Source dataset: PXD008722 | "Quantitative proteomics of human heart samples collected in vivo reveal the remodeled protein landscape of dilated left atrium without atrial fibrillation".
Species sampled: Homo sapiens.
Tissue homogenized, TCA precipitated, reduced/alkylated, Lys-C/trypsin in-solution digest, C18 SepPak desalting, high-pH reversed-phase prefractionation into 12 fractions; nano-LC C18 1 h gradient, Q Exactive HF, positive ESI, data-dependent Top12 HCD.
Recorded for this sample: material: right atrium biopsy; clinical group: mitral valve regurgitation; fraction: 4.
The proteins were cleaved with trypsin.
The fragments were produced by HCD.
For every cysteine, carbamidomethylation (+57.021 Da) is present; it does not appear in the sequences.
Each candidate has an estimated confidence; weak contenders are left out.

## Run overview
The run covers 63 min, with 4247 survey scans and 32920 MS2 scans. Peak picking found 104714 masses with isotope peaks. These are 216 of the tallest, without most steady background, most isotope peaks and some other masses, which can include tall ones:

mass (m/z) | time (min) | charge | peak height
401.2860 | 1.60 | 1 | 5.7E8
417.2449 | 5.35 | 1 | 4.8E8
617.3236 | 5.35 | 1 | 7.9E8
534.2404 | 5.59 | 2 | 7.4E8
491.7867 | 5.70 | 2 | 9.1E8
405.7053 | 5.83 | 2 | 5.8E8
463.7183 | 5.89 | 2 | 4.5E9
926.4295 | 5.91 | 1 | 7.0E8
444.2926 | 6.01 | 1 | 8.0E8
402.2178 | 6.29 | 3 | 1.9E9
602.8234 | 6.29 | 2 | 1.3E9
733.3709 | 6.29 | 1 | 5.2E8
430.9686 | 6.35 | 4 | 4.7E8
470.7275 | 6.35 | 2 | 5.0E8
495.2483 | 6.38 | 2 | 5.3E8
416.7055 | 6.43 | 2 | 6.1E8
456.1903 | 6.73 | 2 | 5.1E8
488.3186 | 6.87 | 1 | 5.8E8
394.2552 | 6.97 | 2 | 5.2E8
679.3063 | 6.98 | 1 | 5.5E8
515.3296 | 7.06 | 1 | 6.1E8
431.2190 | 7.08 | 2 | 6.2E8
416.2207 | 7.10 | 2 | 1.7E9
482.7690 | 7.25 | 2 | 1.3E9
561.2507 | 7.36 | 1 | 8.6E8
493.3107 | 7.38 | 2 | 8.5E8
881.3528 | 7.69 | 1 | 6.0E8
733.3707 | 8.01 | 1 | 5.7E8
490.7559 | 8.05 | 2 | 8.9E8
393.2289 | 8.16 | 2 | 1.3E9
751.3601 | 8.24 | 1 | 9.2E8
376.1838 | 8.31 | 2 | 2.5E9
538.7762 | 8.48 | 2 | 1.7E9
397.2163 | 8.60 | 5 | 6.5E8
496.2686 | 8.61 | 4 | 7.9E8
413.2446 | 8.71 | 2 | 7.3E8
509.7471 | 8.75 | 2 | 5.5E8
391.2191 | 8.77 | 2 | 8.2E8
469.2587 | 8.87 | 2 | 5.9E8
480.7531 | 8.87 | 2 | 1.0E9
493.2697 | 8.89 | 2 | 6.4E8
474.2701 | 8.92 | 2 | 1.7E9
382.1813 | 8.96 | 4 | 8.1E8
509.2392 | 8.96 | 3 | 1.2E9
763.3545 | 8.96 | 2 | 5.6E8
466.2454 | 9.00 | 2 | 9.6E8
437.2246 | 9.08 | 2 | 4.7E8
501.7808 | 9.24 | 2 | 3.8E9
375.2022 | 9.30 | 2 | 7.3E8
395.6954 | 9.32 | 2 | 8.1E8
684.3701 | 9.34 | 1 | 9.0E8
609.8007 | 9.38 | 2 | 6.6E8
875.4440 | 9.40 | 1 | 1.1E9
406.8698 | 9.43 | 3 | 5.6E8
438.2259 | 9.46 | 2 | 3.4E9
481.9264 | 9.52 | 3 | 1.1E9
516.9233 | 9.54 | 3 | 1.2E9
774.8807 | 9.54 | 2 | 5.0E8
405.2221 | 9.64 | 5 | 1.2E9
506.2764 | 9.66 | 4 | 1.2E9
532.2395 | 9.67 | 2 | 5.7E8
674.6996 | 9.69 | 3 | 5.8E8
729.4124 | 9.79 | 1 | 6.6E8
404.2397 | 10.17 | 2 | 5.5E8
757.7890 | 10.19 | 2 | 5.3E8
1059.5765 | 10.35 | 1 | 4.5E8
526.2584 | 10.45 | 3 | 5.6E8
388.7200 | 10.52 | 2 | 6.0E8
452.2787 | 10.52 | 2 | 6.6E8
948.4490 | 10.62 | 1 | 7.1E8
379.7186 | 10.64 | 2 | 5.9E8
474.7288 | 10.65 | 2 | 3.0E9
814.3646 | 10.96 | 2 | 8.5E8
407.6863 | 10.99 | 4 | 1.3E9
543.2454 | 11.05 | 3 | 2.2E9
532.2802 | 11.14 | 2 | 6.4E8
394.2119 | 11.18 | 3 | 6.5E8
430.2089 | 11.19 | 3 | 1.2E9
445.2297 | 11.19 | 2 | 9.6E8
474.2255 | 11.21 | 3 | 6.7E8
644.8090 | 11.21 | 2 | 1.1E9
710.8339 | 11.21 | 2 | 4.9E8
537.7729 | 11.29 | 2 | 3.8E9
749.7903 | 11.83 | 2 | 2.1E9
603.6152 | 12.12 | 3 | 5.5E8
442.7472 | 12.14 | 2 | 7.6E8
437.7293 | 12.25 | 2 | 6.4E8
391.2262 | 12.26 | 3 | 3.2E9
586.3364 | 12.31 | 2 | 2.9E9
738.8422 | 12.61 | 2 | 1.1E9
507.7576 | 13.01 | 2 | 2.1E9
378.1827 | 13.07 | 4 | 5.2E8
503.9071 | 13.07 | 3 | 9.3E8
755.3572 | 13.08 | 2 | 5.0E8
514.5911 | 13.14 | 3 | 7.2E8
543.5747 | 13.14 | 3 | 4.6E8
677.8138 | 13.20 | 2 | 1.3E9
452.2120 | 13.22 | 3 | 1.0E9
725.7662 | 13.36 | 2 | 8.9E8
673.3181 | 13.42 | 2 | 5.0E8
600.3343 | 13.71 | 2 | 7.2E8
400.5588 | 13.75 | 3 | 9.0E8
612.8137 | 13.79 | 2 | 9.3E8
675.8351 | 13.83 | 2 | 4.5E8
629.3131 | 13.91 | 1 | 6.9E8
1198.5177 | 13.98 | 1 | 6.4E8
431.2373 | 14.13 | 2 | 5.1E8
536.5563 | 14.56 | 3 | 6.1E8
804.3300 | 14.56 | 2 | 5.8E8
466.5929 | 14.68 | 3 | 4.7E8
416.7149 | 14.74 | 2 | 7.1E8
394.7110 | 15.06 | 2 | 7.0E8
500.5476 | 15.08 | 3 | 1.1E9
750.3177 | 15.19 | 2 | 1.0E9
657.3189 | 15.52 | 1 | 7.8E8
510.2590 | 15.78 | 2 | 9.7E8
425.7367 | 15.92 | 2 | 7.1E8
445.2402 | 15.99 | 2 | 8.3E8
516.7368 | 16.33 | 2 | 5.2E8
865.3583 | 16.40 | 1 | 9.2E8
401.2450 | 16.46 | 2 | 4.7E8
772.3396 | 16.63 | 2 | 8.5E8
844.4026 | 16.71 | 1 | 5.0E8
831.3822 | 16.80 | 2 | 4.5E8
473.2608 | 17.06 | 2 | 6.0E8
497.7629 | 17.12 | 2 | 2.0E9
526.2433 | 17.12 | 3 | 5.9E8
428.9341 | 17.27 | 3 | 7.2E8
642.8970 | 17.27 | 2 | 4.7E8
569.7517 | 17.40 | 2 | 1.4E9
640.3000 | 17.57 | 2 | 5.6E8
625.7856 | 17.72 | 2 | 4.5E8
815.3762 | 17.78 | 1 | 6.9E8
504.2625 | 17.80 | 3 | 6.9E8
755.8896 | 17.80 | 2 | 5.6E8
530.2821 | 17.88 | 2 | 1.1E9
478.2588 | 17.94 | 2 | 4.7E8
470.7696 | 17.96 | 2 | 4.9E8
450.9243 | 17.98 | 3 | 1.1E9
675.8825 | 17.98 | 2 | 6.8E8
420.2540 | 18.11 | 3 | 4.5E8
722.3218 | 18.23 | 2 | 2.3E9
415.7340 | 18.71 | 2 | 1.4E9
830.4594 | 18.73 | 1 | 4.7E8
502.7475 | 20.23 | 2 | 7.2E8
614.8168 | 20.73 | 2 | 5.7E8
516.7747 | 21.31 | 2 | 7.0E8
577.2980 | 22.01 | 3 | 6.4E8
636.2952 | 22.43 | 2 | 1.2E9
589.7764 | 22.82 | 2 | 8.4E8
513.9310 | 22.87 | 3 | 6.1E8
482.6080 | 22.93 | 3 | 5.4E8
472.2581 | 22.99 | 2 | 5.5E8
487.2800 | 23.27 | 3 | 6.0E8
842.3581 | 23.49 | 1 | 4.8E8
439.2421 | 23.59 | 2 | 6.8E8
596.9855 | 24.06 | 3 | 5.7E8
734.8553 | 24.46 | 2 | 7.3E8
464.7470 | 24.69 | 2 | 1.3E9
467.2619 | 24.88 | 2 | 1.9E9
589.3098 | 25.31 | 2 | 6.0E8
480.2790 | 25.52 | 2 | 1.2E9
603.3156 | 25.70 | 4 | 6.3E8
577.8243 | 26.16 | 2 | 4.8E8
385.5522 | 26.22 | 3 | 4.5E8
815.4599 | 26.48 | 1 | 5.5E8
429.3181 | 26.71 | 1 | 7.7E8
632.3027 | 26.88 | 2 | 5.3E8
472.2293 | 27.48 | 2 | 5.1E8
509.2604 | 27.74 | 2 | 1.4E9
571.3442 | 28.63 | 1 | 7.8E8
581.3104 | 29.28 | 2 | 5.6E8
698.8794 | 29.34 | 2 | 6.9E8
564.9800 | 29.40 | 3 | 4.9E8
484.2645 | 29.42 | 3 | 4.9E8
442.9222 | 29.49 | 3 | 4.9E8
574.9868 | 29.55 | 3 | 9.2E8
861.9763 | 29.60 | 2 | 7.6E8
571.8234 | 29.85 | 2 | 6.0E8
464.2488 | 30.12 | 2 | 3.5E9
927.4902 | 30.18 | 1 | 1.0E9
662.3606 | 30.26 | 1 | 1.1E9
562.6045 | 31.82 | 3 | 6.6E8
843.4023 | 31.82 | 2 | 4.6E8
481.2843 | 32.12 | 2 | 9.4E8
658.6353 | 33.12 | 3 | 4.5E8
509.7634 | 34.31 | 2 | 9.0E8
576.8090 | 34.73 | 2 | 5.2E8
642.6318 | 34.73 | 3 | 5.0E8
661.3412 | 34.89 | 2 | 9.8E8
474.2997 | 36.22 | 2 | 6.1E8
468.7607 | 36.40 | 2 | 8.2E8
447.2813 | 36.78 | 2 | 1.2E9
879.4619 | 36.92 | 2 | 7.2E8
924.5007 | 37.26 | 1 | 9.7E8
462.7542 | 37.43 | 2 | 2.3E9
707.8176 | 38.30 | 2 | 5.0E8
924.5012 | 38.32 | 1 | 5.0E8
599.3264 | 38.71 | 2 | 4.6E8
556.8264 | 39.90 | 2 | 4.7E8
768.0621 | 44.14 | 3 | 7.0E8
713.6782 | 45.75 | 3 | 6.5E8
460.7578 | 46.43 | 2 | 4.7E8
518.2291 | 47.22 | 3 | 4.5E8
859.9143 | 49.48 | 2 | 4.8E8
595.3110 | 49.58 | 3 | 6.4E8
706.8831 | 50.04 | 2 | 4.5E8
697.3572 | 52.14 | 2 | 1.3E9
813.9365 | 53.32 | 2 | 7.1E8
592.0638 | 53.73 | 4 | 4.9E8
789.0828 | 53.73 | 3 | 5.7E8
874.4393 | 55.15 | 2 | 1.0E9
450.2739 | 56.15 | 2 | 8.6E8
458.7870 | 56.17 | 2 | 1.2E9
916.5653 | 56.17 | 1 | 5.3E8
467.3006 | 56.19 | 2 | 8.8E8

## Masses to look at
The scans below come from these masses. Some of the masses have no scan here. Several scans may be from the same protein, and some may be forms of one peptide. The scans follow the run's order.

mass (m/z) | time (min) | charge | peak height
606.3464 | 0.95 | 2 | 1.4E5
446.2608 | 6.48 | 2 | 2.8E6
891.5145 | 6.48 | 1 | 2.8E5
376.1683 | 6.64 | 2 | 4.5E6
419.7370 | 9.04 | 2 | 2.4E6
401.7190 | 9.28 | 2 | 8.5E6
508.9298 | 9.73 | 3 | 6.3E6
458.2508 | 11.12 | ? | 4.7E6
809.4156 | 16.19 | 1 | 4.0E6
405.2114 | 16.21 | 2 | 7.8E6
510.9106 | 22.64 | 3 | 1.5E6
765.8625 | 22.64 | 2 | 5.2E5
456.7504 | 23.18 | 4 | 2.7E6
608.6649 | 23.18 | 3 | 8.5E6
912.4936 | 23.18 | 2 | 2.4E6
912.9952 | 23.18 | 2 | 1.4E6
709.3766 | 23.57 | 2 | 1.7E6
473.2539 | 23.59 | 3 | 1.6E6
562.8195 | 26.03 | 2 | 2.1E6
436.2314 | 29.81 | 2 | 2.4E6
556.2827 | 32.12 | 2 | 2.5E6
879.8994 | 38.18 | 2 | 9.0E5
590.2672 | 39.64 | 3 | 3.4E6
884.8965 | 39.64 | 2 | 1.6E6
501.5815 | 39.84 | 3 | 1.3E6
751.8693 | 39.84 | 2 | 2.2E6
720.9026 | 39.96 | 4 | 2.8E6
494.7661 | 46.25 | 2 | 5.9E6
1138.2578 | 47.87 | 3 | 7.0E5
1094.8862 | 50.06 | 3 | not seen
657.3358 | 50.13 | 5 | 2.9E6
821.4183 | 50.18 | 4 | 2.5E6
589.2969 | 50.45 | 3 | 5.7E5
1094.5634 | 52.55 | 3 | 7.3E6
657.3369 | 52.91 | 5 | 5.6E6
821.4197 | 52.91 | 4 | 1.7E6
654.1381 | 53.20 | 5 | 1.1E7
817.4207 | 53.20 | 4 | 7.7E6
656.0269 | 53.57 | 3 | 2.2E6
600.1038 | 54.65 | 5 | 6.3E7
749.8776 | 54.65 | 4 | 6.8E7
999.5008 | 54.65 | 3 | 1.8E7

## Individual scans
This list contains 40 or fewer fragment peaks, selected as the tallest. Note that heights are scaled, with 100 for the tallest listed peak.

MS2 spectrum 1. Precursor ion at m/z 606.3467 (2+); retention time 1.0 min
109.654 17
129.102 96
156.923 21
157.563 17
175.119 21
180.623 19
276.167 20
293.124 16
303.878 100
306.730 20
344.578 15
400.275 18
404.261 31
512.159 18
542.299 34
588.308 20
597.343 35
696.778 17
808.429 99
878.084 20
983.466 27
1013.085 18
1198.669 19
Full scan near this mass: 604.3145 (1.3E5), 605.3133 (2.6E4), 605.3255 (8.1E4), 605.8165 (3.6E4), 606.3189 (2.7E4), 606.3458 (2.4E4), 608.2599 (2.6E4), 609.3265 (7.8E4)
Ranked matches: no reliable match

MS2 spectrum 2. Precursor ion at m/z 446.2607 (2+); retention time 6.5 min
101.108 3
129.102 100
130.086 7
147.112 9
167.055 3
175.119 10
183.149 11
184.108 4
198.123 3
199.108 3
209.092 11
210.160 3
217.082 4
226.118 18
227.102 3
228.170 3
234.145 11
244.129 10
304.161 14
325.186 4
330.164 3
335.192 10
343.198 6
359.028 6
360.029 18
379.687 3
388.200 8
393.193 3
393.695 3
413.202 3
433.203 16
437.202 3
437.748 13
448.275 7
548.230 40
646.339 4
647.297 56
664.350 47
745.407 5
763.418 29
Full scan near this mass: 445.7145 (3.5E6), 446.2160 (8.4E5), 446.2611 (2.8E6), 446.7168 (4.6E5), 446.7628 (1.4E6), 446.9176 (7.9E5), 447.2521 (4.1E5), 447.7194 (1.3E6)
Ranked matches:
  KVSELTSK, probability 99%
From: Golgin subfamily A member 4 (GOLGA4, Q13439)
Peaks accounted for: y1-H2O 129.102, y6 664.350, y7 763.418, parent-NH3^2 437.748, y2 234.145, y3 335.192, y1 147.112, y4 448.275, y1-NH3 130.086, b7 745.407, y6-H2O 646.339, a1 101.108, int SEL 330.164, b2 228.170, b2-H2O 210.160

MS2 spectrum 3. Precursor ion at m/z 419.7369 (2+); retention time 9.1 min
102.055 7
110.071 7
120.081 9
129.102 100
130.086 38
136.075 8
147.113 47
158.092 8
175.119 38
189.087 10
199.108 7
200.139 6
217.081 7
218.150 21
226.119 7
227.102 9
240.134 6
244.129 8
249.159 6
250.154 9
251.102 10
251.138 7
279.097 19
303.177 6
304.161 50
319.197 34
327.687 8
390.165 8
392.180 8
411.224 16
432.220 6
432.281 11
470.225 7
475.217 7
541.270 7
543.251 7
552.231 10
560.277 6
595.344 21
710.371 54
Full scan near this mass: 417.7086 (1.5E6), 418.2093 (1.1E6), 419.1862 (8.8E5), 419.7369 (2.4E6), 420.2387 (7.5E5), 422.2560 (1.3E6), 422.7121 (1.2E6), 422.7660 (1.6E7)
Ranked matches:
  KDYITAK, probability 98%
From: Arf-GAP with SH3 domain, ANK repeat and PH domain-containing protein 2 (ASAP2, O43150)
Peaks accounted for: y1-H2O 129.102, y6 710.371, y1 147.113, y1-NH3 130.086, y3 319.197, y5 595.344, y2 218.150, int DY 279.097, parent-NH3^2 411.224, y4 432.281, int DY-CO 251.102, b2-NH3 227.102, b2 244.129, b3-NH3 390.165, Imm-Y 136.075, int DYI 392.180, b2-H2O 226.119, y2-H2O 200.139

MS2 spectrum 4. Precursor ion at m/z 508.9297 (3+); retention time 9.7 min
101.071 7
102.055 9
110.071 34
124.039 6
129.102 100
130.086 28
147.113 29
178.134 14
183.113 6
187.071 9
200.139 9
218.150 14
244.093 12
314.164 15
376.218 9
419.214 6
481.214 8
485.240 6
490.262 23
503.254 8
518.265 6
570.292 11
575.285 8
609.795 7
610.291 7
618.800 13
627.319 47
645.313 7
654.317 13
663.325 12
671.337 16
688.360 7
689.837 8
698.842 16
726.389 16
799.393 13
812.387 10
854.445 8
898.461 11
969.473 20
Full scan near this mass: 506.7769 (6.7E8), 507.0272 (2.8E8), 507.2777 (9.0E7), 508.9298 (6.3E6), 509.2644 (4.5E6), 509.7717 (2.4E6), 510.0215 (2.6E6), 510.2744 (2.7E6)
Ranked matches:
  KAGEGLDQVHNSAAK, probability 99%
From: Carotenoid-cleaving dioxygenase, mitochondrial (BCO2, Q9BYV7)
Peaks accounted for: y1-H2O 129.102, y6 627.319, Imm-H 110.071, y1 147.113, y1-NH3 130.086, y5 490.262, y9 969.473, y14^2 698.842, b7 671.337, y7 726.389, y6^2 314.164, y2 218.150, b12^2 618.800, b8 799.393, b13^2 654.317, y13^2 663.325, int DQ 244.093, y11^2 570.292, b9 898.461, Imm-E 102.055, int GE 187.071, b2 200.139, y4 376.218, b11^2 575.285, y8 854.445, parent-NH3^3 503.254, b14^2 689.837, Imm-Q 101.071, y6-NH3 610.291, b12-H2O^2 609.795, b13-H2O^2 645.313, y8-NH3^2 419.214, b10^2 518.265, b2-NH3 183.113, y9^2 485.240

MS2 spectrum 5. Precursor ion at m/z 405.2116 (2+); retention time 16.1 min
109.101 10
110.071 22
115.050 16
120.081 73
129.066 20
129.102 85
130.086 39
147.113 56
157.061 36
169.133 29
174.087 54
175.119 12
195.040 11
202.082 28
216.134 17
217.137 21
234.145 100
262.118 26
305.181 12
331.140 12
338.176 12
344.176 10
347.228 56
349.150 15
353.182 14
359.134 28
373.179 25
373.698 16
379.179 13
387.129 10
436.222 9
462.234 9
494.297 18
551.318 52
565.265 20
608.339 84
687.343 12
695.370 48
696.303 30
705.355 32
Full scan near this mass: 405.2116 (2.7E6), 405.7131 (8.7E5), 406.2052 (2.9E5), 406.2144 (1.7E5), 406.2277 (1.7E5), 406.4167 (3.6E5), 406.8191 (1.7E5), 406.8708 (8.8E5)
Ranked matches:
  NSGGFLSK, probability 99%
From: Extended synaptotagmin-2 (ESYT2, A0FGR8)
Peaks accounted for: y2 234.145, y1-H2O 129.102, y6 608.339, Imm-F 120.081, y1 147.113, y3 347.228, a2 174.087, y5 551.318, y7 695.370, y1-NH3 130.086, b2 202.082, int GGF 262.118, y4 494.297, y2-H2O 216.134, int GG 115.050, int SGGF 349.150

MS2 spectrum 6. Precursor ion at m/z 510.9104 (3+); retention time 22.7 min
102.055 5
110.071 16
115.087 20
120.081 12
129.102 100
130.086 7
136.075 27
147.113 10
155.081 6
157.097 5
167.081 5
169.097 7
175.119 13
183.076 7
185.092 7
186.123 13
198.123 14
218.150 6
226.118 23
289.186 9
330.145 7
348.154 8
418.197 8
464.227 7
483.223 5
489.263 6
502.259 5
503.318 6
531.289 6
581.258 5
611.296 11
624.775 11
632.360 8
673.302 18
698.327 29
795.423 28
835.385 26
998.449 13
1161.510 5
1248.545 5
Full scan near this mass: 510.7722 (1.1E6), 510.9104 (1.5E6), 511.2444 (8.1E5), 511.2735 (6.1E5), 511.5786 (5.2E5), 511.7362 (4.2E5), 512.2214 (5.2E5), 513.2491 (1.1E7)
Ranked matches:
  GKPSYYHSFGMTR, probability 99%
From: Carotenoid-cleaving dioxygenase, mitochondrial (BCO2, Q9BYV7)
Peaks accounted for: y6 698.327, Imm-Y 136.075, y7 835.385, y11^2 673.302, Imm-H 110.071, y1 175.119, b2 186.123, y8 998.449, Imm-F 120.081, y5 611.296, y10^2 624.775, y7^2 418.197, int PSY 348.154, int PS 185.092, y4 464.227, int PSY-H2O 330.145, b2-NH3 169.097, y10 1248.545, int PS-CO 157.097, y9^2 581.258, y9 1161.510, int PS-H2O 167.081

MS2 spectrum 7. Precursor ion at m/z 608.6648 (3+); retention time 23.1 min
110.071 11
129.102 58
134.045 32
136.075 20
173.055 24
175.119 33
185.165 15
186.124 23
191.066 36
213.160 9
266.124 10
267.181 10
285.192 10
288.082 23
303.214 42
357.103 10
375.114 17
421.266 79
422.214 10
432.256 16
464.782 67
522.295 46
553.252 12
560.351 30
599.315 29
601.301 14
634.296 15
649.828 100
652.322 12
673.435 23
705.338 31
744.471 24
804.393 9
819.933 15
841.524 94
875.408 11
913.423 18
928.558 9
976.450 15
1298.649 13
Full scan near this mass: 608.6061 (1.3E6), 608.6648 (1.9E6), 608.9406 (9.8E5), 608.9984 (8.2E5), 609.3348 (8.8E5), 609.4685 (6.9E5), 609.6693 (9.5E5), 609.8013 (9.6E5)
Ranked matches:
  GKVLQPPKGDVAAECVR, probability 99%
From: Catechol O-methyltransferase domain-containing protein 1 (COMTD1, Q86VU5)
Peaks accounted for: y12^2 649.828, y1 175.119, y6 705.338, b2 186.124, y15^2 819.933, y5 634.296, y9 976.450, y11^2 601.301, y12 1298.649, b3 285.192, b3-H2O 267.181

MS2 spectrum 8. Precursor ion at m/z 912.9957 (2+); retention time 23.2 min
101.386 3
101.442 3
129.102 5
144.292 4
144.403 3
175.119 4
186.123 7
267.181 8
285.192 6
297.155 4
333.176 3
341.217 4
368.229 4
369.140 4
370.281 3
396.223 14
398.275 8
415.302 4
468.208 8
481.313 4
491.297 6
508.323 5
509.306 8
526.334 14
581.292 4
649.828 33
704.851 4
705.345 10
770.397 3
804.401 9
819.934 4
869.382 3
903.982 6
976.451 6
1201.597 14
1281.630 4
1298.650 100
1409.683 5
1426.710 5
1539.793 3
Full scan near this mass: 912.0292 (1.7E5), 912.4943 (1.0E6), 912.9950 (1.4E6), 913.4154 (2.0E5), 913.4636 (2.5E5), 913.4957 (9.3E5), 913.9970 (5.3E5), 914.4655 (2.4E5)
Ranked matches:
  GKVLQPPKGDVAAECVR as its M+1 isotope, probability 99%
From: Catechol O-methyltransferase domain-containing protein 1 (COMTD1, Q86VU5)
Peaks accounted for: y12 1298.650, y12^2 649.828, b5 526.334, y11 1201.597, y7 804.401, b5-NH3 509.306, b3-H2O 267.181, b4 398.275, b2 186.123, b3 285.192, parent-NH3^2 903.982, y9 976.451, y13-NH3 1409.683, y13 1426.710, b5-H2O 508.323, y1 175.119, y12-NH3 1281.630, y15^2 819.934, y13-H2O^2 704.851, int VLQ 341.217, y14^2 770.397, a4 370.281, y14 1539.793

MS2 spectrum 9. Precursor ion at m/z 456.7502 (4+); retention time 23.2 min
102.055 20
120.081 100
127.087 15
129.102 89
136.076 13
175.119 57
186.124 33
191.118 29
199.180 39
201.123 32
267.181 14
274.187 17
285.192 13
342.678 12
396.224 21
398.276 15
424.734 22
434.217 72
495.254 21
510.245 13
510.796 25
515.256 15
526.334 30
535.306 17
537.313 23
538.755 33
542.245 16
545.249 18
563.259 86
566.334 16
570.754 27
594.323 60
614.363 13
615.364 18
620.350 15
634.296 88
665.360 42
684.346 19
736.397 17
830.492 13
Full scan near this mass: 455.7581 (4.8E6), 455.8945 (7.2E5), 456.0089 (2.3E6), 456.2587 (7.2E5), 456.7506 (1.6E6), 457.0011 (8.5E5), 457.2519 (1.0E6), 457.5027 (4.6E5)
Same neutral mass as scan 7, in a different charge state and at about the same time. Shared peaks include that scan's b2, b3, y1 and y5.
Ranked matches:
  GKVLQPPKGDVAAECVR, probability 99%
From: Catechol O-methyltransferase domain-containing protein 1 (COMTD1, Q86VU5)
Peaks accounted for: y5 634.296, y4 563.259, y3 434.217, int PPKGDV 594.323, y1 175.119, b2 186.124, b5 526.334, b10^2 510.796, int PPKGD 495.254, Imm-E 102.055, y4-H2O 545.249, y2 274.187, b4 398.276, b3-H2O 267.181, b3 285.192

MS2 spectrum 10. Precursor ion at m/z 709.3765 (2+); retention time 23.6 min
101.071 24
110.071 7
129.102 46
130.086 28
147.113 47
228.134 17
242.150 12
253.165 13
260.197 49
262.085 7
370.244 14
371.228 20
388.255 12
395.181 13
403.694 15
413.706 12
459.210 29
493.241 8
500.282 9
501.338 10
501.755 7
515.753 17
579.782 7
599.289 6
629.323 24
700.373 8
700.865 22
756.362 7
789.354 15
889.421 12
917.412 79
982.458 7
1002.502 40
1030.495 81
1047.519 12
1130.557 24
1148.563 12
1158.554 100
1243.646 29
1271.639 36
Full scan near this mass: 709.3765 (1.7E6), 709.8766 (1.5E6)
Ranked matches:
  LRTEECQLQLK, probability 99%
From: Protein phosphatase 1 regulatory subunit 21 (PPP1R21, Q6ZMI0)
Peaks accounted for: b9 1158.554, b8 1030.495, b7 917.412, y2 260.197, y1 147.113, y1-H2O 129.102, a8 1002.502, b10 1271.639, b7^2 459.210, a10 1243.646, y1-NH3 130.086, y9-H2O 1130.557, Imm-Q 101.071, b5 629.323, parent-NH3^2 700.865, y3-NH3 371.228, b8^2 515.753, b6 789.354, y3-H2O 370.244, b2-NH3 253.165, b6^2 395.181, y9 1148.563, y8 1047.519, y3 388.255, a7 889.421, int QL 242.150, y4 501.338, b4 500.282, parent-H2O^2 700.373, b9^2 579.782

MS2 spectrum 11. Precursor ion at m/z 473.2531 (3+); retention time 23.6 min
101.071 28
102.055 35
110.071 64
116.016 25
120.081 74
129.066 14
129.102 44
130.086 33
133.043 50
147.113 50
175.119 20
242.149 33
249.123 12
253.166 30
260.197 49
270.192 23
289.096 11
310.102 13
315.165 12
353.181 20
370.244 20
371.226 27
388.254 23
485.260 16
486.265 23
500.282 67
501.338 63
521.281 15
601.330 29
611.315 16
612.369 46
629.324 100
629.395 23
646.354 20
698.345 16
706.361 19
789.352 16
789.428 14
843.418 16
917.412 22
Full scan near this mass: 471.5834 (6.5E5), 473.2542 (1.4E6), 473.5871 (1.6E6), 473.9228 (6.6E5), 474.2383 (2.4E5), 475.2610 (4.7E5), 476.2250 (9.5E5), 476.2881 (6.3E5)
Same neutral mass as scan 10, in a different charge state and at about the same time. Recurring here: scan 10's b4, b5, b6, b7, y1, y2, y3 and y4.
Ranked matches:
  LRTEECQLQLK, probability 99%
From: Protein phosphatase 1 regulatory subunit 21 (PPP1R21, Q6ZMI0)
Peaks accounted for: b5 629.324, b4 500.282, y4 501.338, Imm-C(cam) 133.043, y1 147.113, y2 260.197, y5-NH3 612.369, y1-H2O 129.102, Imm-E 102.055, int QL 242.149, y1-NH3 130.086, b2-NH3 253.166, a5 601.330, Imm-Q 101.071, y3-NH3 371.226, b2 270.192, y5 629.395, y3 388.254, b7 917.412, y3-H2O 370.244, b5-H2O 611.315, b6 789.352, y6 789.428, b5^2 315.165, int CQ 289.096

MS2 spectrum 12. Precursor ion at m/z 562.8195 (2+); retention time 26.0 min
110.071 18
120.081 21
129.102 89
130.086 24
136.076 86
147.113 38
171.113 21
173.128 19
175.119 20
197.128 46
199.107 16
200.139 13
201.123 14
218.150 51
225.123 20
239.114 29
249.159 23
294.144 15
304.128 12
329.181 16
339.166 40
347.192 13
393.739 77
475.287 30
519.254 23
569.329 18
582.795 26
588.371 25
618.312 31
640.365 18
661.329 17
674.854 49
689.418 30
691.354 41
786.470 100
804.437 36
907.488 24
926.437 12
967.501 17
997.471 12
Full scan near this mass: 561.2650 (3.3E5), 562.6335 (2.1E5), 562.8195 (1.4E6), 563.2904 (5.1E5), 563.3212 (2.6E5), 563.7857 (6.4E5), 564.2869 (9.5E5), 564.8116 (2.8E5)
Ranked matches:
  (pyro)-QLNPTLKEAK, probability 99%
From: Inactive phospholipase C-like protein 1 (PLCL1, Q15111)
Peaks accounted for: y7 786.470, y1-H2O 129.102, y7^2 393.739, y2 218.150, a2 197.128, b3 339.166, y1 147.113, y6 689.418, y4 475.287, y5 588.371, y1-NH3 130.086, b8 907.488, b5-H2O 519.254, int PT-CO 171.113, b2 225.123, int PTLKE 569.329, int PTLKEA 640.365, y3-H2O 329.181, int PT 199.107, y2-NH3 201.123, y2-H2O 200.139, y3 347.192

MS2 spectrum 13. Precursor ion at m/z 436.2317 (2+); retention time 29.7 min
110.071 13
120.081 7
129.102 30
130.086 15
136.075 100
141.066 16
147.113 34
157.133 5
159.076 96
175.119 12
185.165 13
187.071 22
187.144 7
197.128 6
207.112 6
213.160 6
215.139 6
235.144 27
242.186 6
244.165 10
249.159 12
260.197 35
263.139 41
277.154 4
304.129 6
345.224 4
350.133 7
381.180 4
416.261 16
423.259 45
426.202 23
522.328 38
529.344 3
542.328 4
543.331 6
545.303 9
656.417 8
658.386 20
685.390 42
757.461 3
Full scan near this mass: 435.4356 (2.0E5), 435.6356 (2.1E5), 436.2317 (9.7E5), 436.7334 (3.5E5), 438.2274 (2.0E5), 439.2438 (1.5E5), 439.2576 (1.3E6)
Ranked matches:
  DAYVYLK, probability 99%
From: MICOS complex subunit MIC27 (APOOL, Q6UXV4)
Peaks accounted for: Imm-Y 136.075, a2 159.076, y3 423.259, y5 685.390, int YV 263.139, y4 522.328, y2 260.197, y1 147.113, y1-H2O 129.102, int YV-CO 235.144, int YVY 426.202, b2 187.071, y1-NH3 130.086, int YL-CO 249.159, b3 350.133, y2-H2O 242.186, int YL 277.154

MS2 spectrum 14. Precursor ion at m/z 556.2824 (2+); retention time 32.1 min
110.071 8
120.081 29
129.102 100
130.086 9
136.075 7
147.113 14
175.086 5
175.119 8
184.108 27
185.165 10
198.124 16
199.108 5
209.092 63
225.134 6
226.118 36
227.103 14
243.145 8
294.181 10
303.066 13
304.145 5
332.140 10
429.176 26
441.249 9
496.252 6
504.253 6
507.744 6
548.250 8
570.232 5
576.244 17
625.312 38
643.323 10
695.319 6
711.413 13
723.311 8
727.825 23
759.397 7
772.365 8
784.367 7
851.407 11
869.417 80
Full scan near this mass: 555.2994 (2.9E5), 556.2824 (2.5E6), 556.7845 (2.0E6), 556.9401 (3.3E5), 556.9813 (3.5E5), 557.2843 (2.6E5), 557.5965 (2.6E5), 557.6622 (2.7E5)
Ranked matches:
  NKPEW(ox)FFK, probability 90%
From: Glutathione S-transferase omega-1 (GSTO1, P78417)
Peaks accounted for: y1-H2O 129.102, y6 869.417, y4-H2O 625.312, b2-NH3 226.118, Imm-F 120.081, int PEW(ox) 429.176, int PEW(ox)F 576.244, y1 147.113, y6-H2O 851.407, y4 643.323, y2 294.181, y1-NH3 130.086, y3 441.249, y5 772.365, int PEW(ox)FF 723.311, b2 243.145, b2-H2O 225.134

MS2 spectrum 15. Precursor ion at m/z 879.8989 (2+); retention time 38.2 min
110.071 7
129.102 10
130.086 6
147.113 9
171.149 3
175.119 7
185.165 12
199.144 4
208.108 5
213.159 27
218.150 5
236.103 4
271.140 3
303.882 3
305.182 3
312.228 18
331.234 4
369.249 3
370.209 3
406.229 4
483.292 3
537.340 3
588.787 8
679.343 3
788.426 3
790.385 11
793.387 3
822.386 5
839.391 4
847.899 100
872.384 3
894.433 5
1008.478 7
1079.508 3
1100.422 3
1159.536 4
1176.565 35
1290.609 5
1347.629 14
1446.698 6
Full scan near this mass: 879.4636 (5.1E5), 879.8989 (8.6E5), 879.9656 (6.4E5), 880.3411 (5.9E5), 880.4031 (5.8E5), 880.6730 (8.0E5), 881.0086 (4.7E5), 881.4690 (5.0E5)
Ranked matches:
  DM(ox)IREVCGFAPYER, probability 60%
  other, probability 40%
From: Large ribosomal subunit protein eL36 (RPL36, Q9Y3U8), if the peptide is right
Peaks accounted for: parent-CH4SO^2 847.899, y13-CH4SO^2 790.385, y1 175.119, y13^2 822.386, y7 839.391
Probably mixed in: VIVVGNPANTNCLTASK, 2+, precursor 879.46. Ions: y1 147.113, b2 213.159, y3 305.182, b3 312.228, y4 406.229, y6 679.343, y7 793.387, y8 894.433, y9 1008.478, y10 1079.508, y11 1176.565, y12 1290.609, y13 1347.629, y14 1446.698

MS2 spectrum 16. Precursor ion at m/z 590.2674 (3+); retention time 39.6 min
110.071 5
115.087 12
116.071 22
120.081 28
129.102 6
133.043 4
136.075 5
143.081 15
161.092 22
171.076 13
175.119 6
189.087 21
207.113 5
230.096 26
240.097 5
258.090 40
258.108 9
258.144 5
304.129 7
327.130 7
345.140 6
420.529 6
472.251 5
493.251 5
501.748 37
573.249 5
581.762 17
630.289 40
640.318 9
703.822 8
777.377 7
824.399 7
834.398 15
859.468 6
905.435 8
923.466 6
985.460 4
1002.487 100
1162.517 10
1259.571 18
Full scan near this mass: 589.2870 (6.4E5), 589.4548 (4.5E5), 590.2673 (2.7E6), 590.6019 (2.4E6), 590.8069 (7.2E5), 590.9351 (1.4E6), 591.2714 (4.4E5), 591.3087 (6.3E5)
Ranked matches:
  STSSFPCPAGHFNGFR, probability 99%
From: Galectin-3-binding protein (LGALS3BP, Q08380)
Peaks accounted for: y9 1002.487, y11^2 630.289, int PC 258.090, y9^2 501.748, Imm-F 120.081, int PC-CO 230.096, a2 161.092, b2 189.087, y11 1259.571, y10^2 581.762, y7 834.398, b2-H2O 171.076, y10 1162.517, b3-H2O 258.108, y5 640.318, y12^2 703.822, y8 905.435, y6 777.377, b4-H2O 345.140, y1 175.119, y4 493.251, y10-NH3^2 573.249, Imm-H 110.071, y9-NH3 985.460, Imm-C(cam) 133.043

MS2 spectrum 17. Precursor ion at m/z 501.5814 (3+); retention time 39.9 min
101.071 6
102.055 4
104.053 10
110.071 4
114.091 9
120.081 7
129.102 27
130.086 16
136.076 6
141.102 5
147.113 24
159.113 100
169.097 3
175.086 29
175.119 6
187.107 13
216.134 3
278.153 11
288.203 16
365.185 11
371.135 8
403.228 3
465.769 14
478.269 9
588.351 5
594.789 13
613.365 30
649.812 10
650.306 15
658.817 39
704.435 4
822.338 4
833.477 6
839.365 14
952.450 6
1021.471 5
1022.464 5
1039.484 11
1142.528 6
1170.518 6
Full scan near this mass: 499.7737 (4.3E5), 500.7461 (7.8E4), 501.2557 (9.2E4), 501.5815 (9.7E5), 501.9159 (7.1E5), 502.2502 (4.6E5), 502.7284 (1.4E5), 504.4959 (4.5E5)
Ranked matches:
  SVQYRDFELSMK, probability 99%
From: Inactive phospholipase C-like protein 1 (PLCL1, Q15111)
Peaks accounted for: a2 159.113, y10^2 658.817, y1-H2O 129.102, y1 147.113, y1-NH3 130.086, y10-NH3^2 650.306, y9^2 594.789, b2 187.107, y3 365.185, y2 278.153, Imm-M 104.053, y10-H2O^2 649.812, y4 478.269, Imm-F 120.081, Imm-Q 101.071, Imm-Y 136.076, Imm-E 102.055, b2-H2O 169.097

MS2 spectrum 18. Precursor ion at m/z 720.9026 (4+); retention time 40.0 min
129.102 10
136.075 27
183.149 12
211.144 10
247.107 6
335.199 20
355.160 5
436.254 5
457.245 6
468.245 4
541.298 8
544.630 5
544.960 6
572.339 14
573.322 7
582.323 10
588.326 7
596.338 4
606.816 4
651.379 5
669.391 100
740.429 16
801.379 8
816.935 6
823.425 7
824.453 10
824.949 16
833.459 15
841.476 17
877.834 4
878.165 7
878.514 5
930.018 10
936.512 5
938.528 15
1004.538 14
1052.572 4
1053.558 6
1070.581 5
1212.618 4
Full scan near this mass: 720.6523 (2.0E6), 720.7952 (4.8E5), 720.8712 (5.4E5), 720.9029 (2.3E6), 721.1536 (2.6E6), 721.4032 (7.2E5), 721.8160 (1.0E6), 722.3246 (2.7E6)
Ranked matches:
  QEESKKQLVKPEQLPIYTAPPLQSK as its M+1 isotope, probability 90%
From: MICOS complex subunit MIC27 (APOOL, Q6UXV4)
Peaks accounted for: y6 669.391, Imm-Y 136.075, y6^2 335.199, y8 841.476, y7 740.429, b14-NH3^2 824.949, b14^2 833.459, b16^2 938.528, y5 572.339, y9 1004.538, int LP-CO 183.149, y1-H2O 129.102, b16-NH3^2 930.018, int LP 211.144, y8-NH3 824.453, b15^3 588.326, b9-NH3 1053.558, int PEQ 355.160, int PPLQ 436.254, y6-H2O 651.379, b9 1070.581, b9-H2O 1052.572, int PEQL 468.245

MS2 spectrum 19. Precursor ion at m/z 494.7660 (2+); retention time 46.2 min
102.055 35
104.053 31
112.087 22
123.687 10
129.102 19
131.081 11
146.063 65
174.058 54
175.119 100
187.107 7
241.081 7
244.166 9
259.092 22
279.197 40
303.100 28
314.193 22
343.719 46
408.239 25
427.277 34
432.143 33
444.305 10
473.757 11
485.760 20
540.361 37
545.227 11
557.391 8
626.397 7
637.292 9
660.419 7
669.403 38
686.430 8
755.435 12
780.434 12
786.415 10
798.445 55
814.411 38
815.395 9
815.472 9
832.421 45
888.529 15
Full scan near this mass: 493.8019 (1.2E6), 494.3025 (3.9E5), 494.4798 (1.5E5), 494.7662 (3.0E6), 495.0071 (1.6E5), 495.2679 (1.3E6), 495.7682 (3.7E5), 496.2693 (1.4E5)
Ranked matches:
  (ac)-MEELLRR, probability 99%
From: Ketosamine-3-kinase (FN3KRP, Q9HA64) (or a close relative)
Peaks accounted for: y1 175.119, a1 146.063, y6-NH3 798.445, b1 174.058, y5^2 343.719, y4^2 279.197, y5-NH3 669.403, b6 814.411, y4-NH3 540.361, Imm-E 102.055, y3-NH3 427.277, b3 432.143, Imm-M 104.053, b2 303.100, y6^2 408.239, Imm-R-NH3 112.087, y2-NH3 314.193, int EE 259.092, parent-H2O^2 485.760, b4 545.227, y3 444.305, a6 786.415, y6 815.472, y5 686.430, y4 557.391, int EE-H2O 241.081

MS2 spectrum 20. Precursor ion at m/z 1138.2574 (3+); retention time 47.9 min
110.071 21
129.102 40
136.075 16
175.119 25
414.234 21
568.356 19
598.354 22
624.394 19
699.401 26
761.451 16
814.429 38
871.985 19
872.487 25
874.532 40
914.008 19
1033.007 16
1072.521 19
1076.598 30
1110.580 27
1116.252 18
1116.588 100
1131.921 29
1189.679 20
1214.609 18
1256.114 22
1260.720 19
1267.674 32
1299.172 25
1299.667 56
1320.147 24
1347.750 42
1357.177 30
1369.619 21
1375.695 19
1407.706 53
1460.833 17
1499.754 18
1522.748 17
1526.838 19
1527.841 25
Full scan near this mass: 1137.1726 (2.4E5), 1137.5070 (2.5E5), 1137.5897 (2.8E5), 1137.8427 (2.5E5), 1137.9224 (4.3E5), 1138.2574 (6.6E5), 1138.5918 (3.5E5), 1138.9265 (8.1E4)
Ranked matches:
  KVADALTN(deam)AVAHVDDM(ox)PNALSALSDLHAHKLR as its M+2 isotope, probability 85%
  other, probability 15%
From: Hemoglobin subunit alpha (HBA1, P69905) (or a close relative)
Peaks accounted for: parent-CH4SO^3 isotope 1116.588, y24^2 isotope 1299.667, y12 1347.750, y7 874.532, b8 814.429, y9 1076.598, parent-NH3^3 1131.921, b7 699.401, y1 175.119, y16^2 isotope 872.487, y24^2 1299.172, b6 598.354, b4 414.234, Imm-H 110.071, y10 1189.679, y16^2 871.985, y11 1260.720, y5 624.394, parent-CH4SO^3 1116.252, y13 1460.833, y6 761.451

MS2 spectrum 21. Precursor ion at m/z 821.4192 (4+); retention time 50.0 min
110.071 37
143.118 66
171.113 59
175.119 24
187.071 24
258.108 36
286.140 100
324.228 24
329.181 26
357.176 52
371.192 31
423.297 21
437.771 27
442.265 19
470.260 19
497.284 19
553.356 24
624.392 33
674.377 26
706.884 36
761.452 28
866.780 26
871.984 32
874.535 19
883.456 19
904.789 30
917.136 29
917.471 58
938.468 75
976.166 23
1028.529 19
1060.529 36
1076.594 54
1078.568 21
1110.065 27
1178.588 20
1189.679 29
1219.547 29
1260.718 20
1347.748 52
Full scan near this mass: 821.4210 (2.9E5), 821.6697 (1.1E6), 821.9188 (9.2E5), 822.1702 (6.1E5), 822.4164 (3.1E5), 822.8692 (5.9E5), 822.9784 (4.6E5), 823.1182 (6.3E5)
Ranked matches:
  VADALTN(deam)AVAHVDDM(ox)PNALSALSDLHAHKLR, probability 85%
  other, probability 15%
From: Hemoglobin subunit alpha (HBA1, P69905) (or a close relative)
Peaks accounted for: b3 286.140, y26^3 938.468, a2 143.118, b2 171.113, y9 1076.594, b4 357.176, y12 1347.748, Imm-H 110.071, int ADA 258.108, y19^2 1060.529, y5 624.392, y16^2 871.984, int ADAL 371.192, y25^3 904.789, y10 1189.679, y6 761.452, y20^2 1110.065, y7^2 437.771, a4 329.181, y12^2 674.377, y1 175.119, y4 553.356, int AD 187.071, y27^3 976.166, y11 1260.718, y21^2 1178.588, a5 442.265, y19-CH4SO^2 1028.529, b5 470.260, y7 874.535

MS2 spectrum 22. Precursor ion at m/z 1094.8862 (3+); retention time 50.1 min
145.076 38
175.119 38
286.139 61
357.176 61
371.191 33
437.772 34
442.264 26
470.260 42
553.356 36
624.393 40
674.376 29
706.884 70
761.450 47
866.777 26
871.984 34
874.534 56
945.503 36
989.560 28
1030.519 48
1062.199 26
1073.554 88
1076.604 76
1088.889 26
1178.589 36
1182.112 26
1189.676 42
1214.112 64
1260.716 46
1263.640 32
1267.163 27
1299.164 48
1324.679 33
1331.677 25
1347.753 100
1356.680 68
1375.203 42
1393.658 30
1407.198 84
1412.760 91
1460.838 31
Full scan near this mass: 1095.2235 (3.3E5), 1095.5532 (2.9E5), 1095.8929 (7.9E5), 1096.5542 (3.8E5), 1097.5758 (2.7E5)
Same neutral mass as scan 21, at another charge and at about the same time. Recurring here: scan 21's y7^2, y9, y10, y11, y12, y12^2, y16^2 and y21^2.
Ranked matches:
  VADALTN(deam)AVAHVDDM(ox)PNALSALSDLHAHKLR, probability 98%
From: Hemoglobin subunit alpha (HBA1, P69905) (or a close relative)
Peaks accounted for: y12 1347.753, parent-CH4SO^3 1073.554, y26^2 1407.198, y9 1076.604, y25^2 1356.680, y22^2 1214.112, b4 357.176, b3 286.139, y7 874.534, y24^2 1299.164, y6 761.450, y11 1260.716, y10 1189.676, b5 470.260, y26-CH4SO^2 1375.203, y5 624.393, y1 175.119, y17^2 945.503, y21^2 1178.589, y4 553.356, y7^2 437.772, y16^2 871.984, y25-CH4SO^2 1324.679, int ADAL 371.191, y23^2 1263.640, y13 1460.838, b14 1393.658, y12^2 674.376, y8 989.560, y24-CH4SO^2 1267.163, parent-H2O^3 1088.889, y22-CH4SO^2 1182.112, a5 442.264

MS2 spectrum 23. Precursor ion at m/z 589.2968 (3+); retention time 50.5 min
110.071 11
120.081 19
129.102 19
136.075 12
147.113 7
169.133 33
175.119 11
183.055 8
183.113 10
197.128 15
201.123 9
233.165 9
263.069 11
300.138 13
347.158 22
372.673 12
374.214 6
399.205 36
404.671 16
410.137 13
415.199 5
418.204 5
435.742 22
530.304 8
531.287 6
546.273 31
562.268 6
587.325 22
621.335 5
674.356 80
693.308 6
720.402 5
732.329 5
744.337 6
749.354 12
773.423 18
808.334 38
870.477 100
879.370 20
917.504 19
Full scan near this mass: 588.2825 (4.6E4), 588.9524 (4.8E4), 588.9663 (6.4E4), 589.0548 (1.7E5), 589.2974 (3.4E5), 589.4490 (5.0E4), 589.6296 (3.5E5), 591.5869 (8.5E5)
Ranked matches: unassigned

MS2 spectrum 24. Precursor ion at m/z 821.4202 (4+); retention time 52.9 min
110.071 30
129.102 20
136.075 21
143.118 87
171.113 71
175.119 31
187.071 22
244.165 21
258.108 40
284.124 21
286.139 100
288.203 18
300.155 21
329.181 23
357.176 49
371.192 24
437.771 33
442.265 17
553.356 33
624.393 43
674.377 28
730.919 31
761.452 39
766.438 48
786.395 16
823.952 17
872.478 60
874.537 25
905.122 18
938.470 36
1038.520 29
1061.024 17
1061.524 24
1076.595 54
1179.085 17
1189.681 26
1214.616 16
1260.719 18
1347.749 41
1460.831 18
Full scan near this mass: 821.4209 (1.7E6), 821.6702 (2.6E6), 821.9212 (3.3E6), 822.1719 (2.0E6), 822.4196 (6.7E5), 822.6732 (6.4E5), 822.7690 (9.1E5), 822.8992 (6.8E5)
Same precursor as scan 21, but 3 min later. A modification may sit on another residue here, which would move the fragments between the two sites. Shared peaks include scan 21's y7, y7^2, y9, y10, y11, y12, y12^2 and y26^3.
Ranked matches:
  VADALTNAVAHVDDM(ox)PN(deam)ALSALSDLHAHKLR, probability 98%
From: Hemoglobin subunit alpha (HBA1, P69905) (or a close relative)
Peaks accounted for: b3 286.139, a2 143.118, b2 171.113, y16^2 872.478, y9 1076.595, b4 357.176, y14^2 766.438, y5 624.393, y12 1347.749, int ADA 258.108, y6 761.452, y26^3 938.470, y7^2 437.771, y4 553.356, y1 175.119, y13^2 730.919, Imm-H 110.071, y12^2 674.377, y10 1189.681, y7 874.537, y19^2 isotope 1061.524, int ADAL 371.192, a4 329.181, int AD 187.071, int PN(deam)A 284.124, int DAL 300.155, y13 1460.831, y2 288.203, y11 1260.719, y15^2 823.952, y21^2 1179.085, y19^2 1061.024, y21^3 786.395

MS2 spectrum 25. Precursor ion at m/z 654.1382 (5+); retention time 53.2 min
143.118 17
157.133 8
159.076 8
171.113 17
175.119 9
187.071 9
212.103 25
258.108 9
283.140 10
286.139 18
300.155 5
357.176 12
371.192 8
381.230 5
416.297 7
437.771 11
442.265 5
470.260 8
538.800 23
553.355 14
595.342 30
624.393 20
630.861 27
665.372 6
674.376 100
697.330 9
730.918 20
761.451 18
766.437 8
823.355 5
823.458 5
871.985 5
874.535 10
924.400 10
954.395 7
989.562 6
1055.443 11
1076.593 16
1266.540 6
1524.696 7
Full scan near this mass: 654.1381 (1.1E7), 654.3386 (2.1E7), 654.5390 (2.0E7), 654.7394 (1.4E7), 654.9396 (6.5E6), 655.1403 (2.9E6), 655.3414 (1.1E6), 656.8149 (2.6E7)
Relative to scan 22, the neutral mass is about 15.98 Da lighter. Shared peaks include scan 22's y5, y6, y7, y7^2, y8, y9, y12^2 and y16^2.
Ranked matches:
  VADALTN(deam)AVAHVDDMPNALSALSDLHAHKLR, probability 85%
  other, probability 15%
From: Hemoglobin subunit alpha (HBA1, P69905) (or a close relative)
Peaks accounted for: y12^2 674.376, y10^2 595.342, y11^2 630.861, int PN 212.103, y9^2 538.800, y5 624.393, y13^2 730.918, y6 761.451, b3 286.139, b2 171.113, a2 143.118, y9 1076.593, y4 553.355, b4 357.176, y7^2 437.771, int PNA 283.140, y7 874.535, y1 175.119, b14^2 697.330, int AD 187.071, int ADA 258.108, y14^2 766.437, int SA 159.076, b5 470.260, int ADAL 371.192, b15 1524.696, y3 416.297, y8 989.562, y12-H2O^2 665.372, a5 442.265, y15^2 823.458, int DAL 300.155, y6^2 381.230, y16^2 871.985

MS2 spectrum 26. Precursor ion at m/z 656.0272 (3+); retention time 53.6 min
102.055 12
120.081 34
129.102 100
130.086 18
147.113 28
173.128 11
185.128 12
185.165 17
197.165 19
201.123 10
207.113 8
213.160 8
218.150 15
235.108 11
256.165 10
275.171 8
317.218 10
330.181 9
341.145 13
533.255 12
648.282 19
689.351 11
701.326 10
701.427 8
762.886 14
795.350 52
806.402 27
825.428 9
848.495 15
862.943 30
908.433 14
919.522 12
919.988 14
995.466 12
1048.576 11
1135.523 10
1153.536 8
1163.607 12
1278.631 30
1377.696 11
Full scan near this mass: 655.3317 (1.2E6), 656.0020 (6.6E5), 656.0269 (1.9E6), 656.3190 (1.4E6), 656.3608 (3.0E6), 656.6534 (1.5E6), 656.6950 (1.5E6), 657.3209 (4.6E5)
Ranked matches:
  KLLSFVDDEAFIRDVAK, probability 99%
From: Glycogen phosphorylase, muscle form (PYGM, P11217)
Peaks accounted for: y1-H2O 129.102, Imm-F 120.081, y15^2 862.943, y11 1278.631, y1 147.113, y14^2 806.402, y1-NH3 130.086, y7 848.495, y2 218.150, y13^2 762.886, Imm-E 102.055, y10 1163.607, y9 1048.576, y12^2 689.351, int SF 235.108, y12 1377.696, y2-NH3 201.123, y3 317.218, b14^2 825.428, y6 701.427, int SF-CO 207.113

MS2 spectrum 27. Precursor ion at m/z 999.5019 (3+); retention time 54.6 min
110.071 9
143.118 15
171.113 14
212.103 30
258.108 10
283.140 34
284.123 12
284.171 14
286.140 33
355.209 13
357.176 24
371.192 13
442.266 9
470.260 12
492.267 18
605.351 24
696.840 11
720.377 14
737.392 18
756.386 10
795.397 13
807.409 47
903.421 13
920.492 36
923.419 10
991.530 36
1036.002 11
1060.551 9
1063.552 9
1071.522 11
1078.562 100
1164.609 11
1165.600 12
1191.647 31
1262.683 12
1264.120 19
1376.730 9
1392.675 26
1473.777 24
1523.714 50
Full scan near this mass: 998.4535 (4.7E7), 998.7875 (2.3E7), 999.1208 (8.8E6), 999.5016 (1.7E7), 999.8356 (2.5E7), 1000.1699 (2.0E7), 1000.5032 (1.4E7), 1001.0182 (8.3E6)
Against scan 25, this peptide measures about 270.17 Da lighter. The peaks in common include that scan's b2, b3, b4 and b5.
Ranked matches:
  VADALTNAVAHVDDMPNALSALSDLHAHK, probability 99%
From: Hemoglobin subunit alpha (HBA1, P69905) (or a close relative)
Peaks accounted for: y10 1078.562, b15 1523.714, y7 807.409, y8 920.492, y9 991.530, int PNA 283.140, b3 286.140, y11 1191.647, int PN 212.103, b14 1392.675, y5 605.351, y14 1473.777, b4 357.176, y24^2 1264.120, y14^2 737.392, y4 492.267, a2 143.118, b2 171.113, y2 284.171, y6 720.377, int ADAL 371.192, y3 355.209, b18^2 903.421, y12 1262.683, b5 470.260, y20^2 1071.522, y19^2 1036.002, b14^2 696.840, int ADA 258.108, b8 756.386, a5 442.266, Imm-H 110.071, y10-H2O 1060.551, y13 1376.730, b11 1063.552

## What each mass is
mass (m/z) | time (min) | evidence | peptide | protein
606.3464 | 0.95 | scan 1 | not assigned | -
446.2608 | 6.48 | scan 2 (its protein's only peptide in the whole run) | KVSELTSK | GOLGA4 (rests on one peptide)
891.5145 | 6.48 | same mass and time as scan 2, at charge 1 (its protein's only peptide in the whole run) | KVSELTSK | GOLGA4 (rests on one peptide)
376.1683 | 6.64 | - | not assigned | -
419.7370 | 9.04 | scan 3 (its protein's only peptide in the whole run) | KDYITAK | ASAP2 (rests on one peptide)
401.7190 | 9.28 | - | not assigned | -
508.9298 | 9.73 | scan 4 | KAGEGLDQVHNSAAK | BCO2
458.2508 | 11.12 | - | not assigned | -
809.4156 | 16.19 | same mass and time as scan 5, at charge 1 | NSGGFLSK | ESYT2
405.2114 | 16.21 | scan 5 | NSGGFLSK | ESYT2
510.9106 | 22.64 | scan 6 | GKPSYYHSFGMTR | BCO2
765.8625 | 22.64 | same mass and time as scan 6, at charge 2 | GKPSYYHSFGMTR | BCO2
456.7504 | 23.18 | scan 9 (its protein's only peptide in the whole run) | GKVLQPPKGDVAAECVR | COMTD1 (rests on one peptide)
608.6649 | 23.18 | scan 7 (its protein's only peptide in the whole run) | GKVLQPPKGDVAAECVR | COMTD1 (rests on one peptide)
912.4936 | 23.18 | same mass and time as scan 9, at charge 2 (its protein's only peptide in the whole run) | GKVLQPPKGDVAAECVR | COMTD1 (rests on one peptide)
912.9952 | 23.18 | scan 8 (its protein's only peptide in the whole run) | GKVLQPPKGDVAAECVR as its M+1 isotope | COMTD1 (rests on one peptide)
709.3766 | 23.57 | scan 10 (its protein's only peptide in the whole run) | LRTEECQLQLK | PPP1R21 (rests on one peptide)
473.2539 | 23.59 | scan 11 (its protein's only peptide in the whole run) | LRTEECQLQLK | PPP1R21 (rests on one peptide)
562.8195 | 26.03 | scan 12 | (pyro)-QLNPTLKEAK | PLCL1
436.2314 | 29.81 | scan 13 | DAYVYLK | APOOL
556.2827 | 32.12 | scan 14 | NKPEW(ox)FFK | GSTO1
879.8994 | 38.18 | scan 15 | DM(ox)IREVCGFAPYER (uncertain) | RPL36, if the peptide is right
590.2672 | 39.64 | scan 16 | STSSFPCPAGHFNGFR | LGALS3BP
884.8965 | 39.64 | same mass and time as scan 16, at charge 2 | STSSFPCPAGHFNGFR | LGALS3BP
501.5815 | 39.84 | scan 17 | SVQYRDFELSMK | PLCL1
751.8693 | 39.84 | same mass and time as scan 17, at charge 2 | SVQYRDFELSMK | PLCL1
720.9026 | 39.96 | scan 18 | QEESKKQLVKPEQLPIYTAPPLQSK as its M+1 isotope | APOOL
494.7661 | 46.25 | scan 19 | (ac)-MEELLRR | FN3KRP (or a close relative)
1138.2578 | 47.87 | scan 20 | KVADALTN(deam)AVAHVDDM(ox)PNALSALSDLHAHKLR as its M+2 isotope | HBA1 (or a close relative)
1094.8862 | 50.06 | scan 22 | VADALTN(deam)AVAHVDDM(ox)PNALSALSDLHAHKLR | HBA1 (or a close relative)
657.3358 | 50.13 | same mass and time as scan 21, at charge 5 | VADALTN(deam)AVAHVDDM(ox)PNALSALSDLHAHKLR | HBA1 (or a close relative)
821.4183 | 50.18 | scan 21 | VADALTN(deam)AVAHVDDM(ox)PNALSALSDLHAHKLR | HBA1 (or a close relative)
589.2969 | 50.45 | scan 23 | not assigned | -
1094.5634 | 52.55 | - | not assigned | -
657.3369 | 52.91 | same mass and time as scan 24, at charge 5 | VADALTNAVAHVDDM(ox)PN(deam)ALSALSDLHAHKLR | HBA1 (or a close relative)
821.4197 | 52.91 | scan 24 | VADALTNAVAHVDDM(ox)PN(deam)ALSALSDLHAHKLR | HBA1 (or a close relative)
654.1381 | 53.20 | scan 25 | VADALTN(deam)AVAHVDDMPNALSALSDLHAHKLR | HBA1 (or a close relative)
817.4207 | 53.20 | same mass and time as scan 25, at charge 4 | VADALTN(deam)AVAHVDDMPNALSALSDLHAHKLR | HBA1 (or a close relative)
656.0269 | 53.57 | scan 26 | KLLSFVDDEAFIRDVAK | PYGM
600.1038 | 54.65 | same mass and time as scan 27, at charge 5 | VADALTNAVAHVDDMPNALSALSDLHAHK | HBA1 (or a close relative)
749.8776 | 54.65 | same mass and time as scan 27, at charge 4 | VADALTNAVAHVDDMPNALSALSDLHAHK | HBA1 (or a close relative)
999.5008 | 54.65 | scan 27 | VADALTNAVAHVDDMPNALSALSDLHAHK | HBA1 (or a close relative)

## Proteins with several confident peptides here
- Scans 4 and 6: 2 peptides of Carotenoid-cleaving dioxygenase, mitochondrial (BCO2, Q9BYV7). These scans cover residues 280-292 and 391-405 of its 579 residues.
- Scans 12 and 17: 2 peptides of Inactive phospholipase C-like protein 1 (PLCL1, Q15111). These scans cover residues 270-279 and 594-605 of its 1095 residues.
- Scans 13 and 18: 2 peptides of MICOS complex subunit MIC27 (APOOL, Q6UXV4). These scans cover residues 28-52 and 99-105 of its 268 residues.
- Scans 20, 21, 22, 24, 25 and 27: 3 peptides of Hemoglobin subunit alpha (HBA1, P69905). These scans cover residues 62-93 of its 142 residues.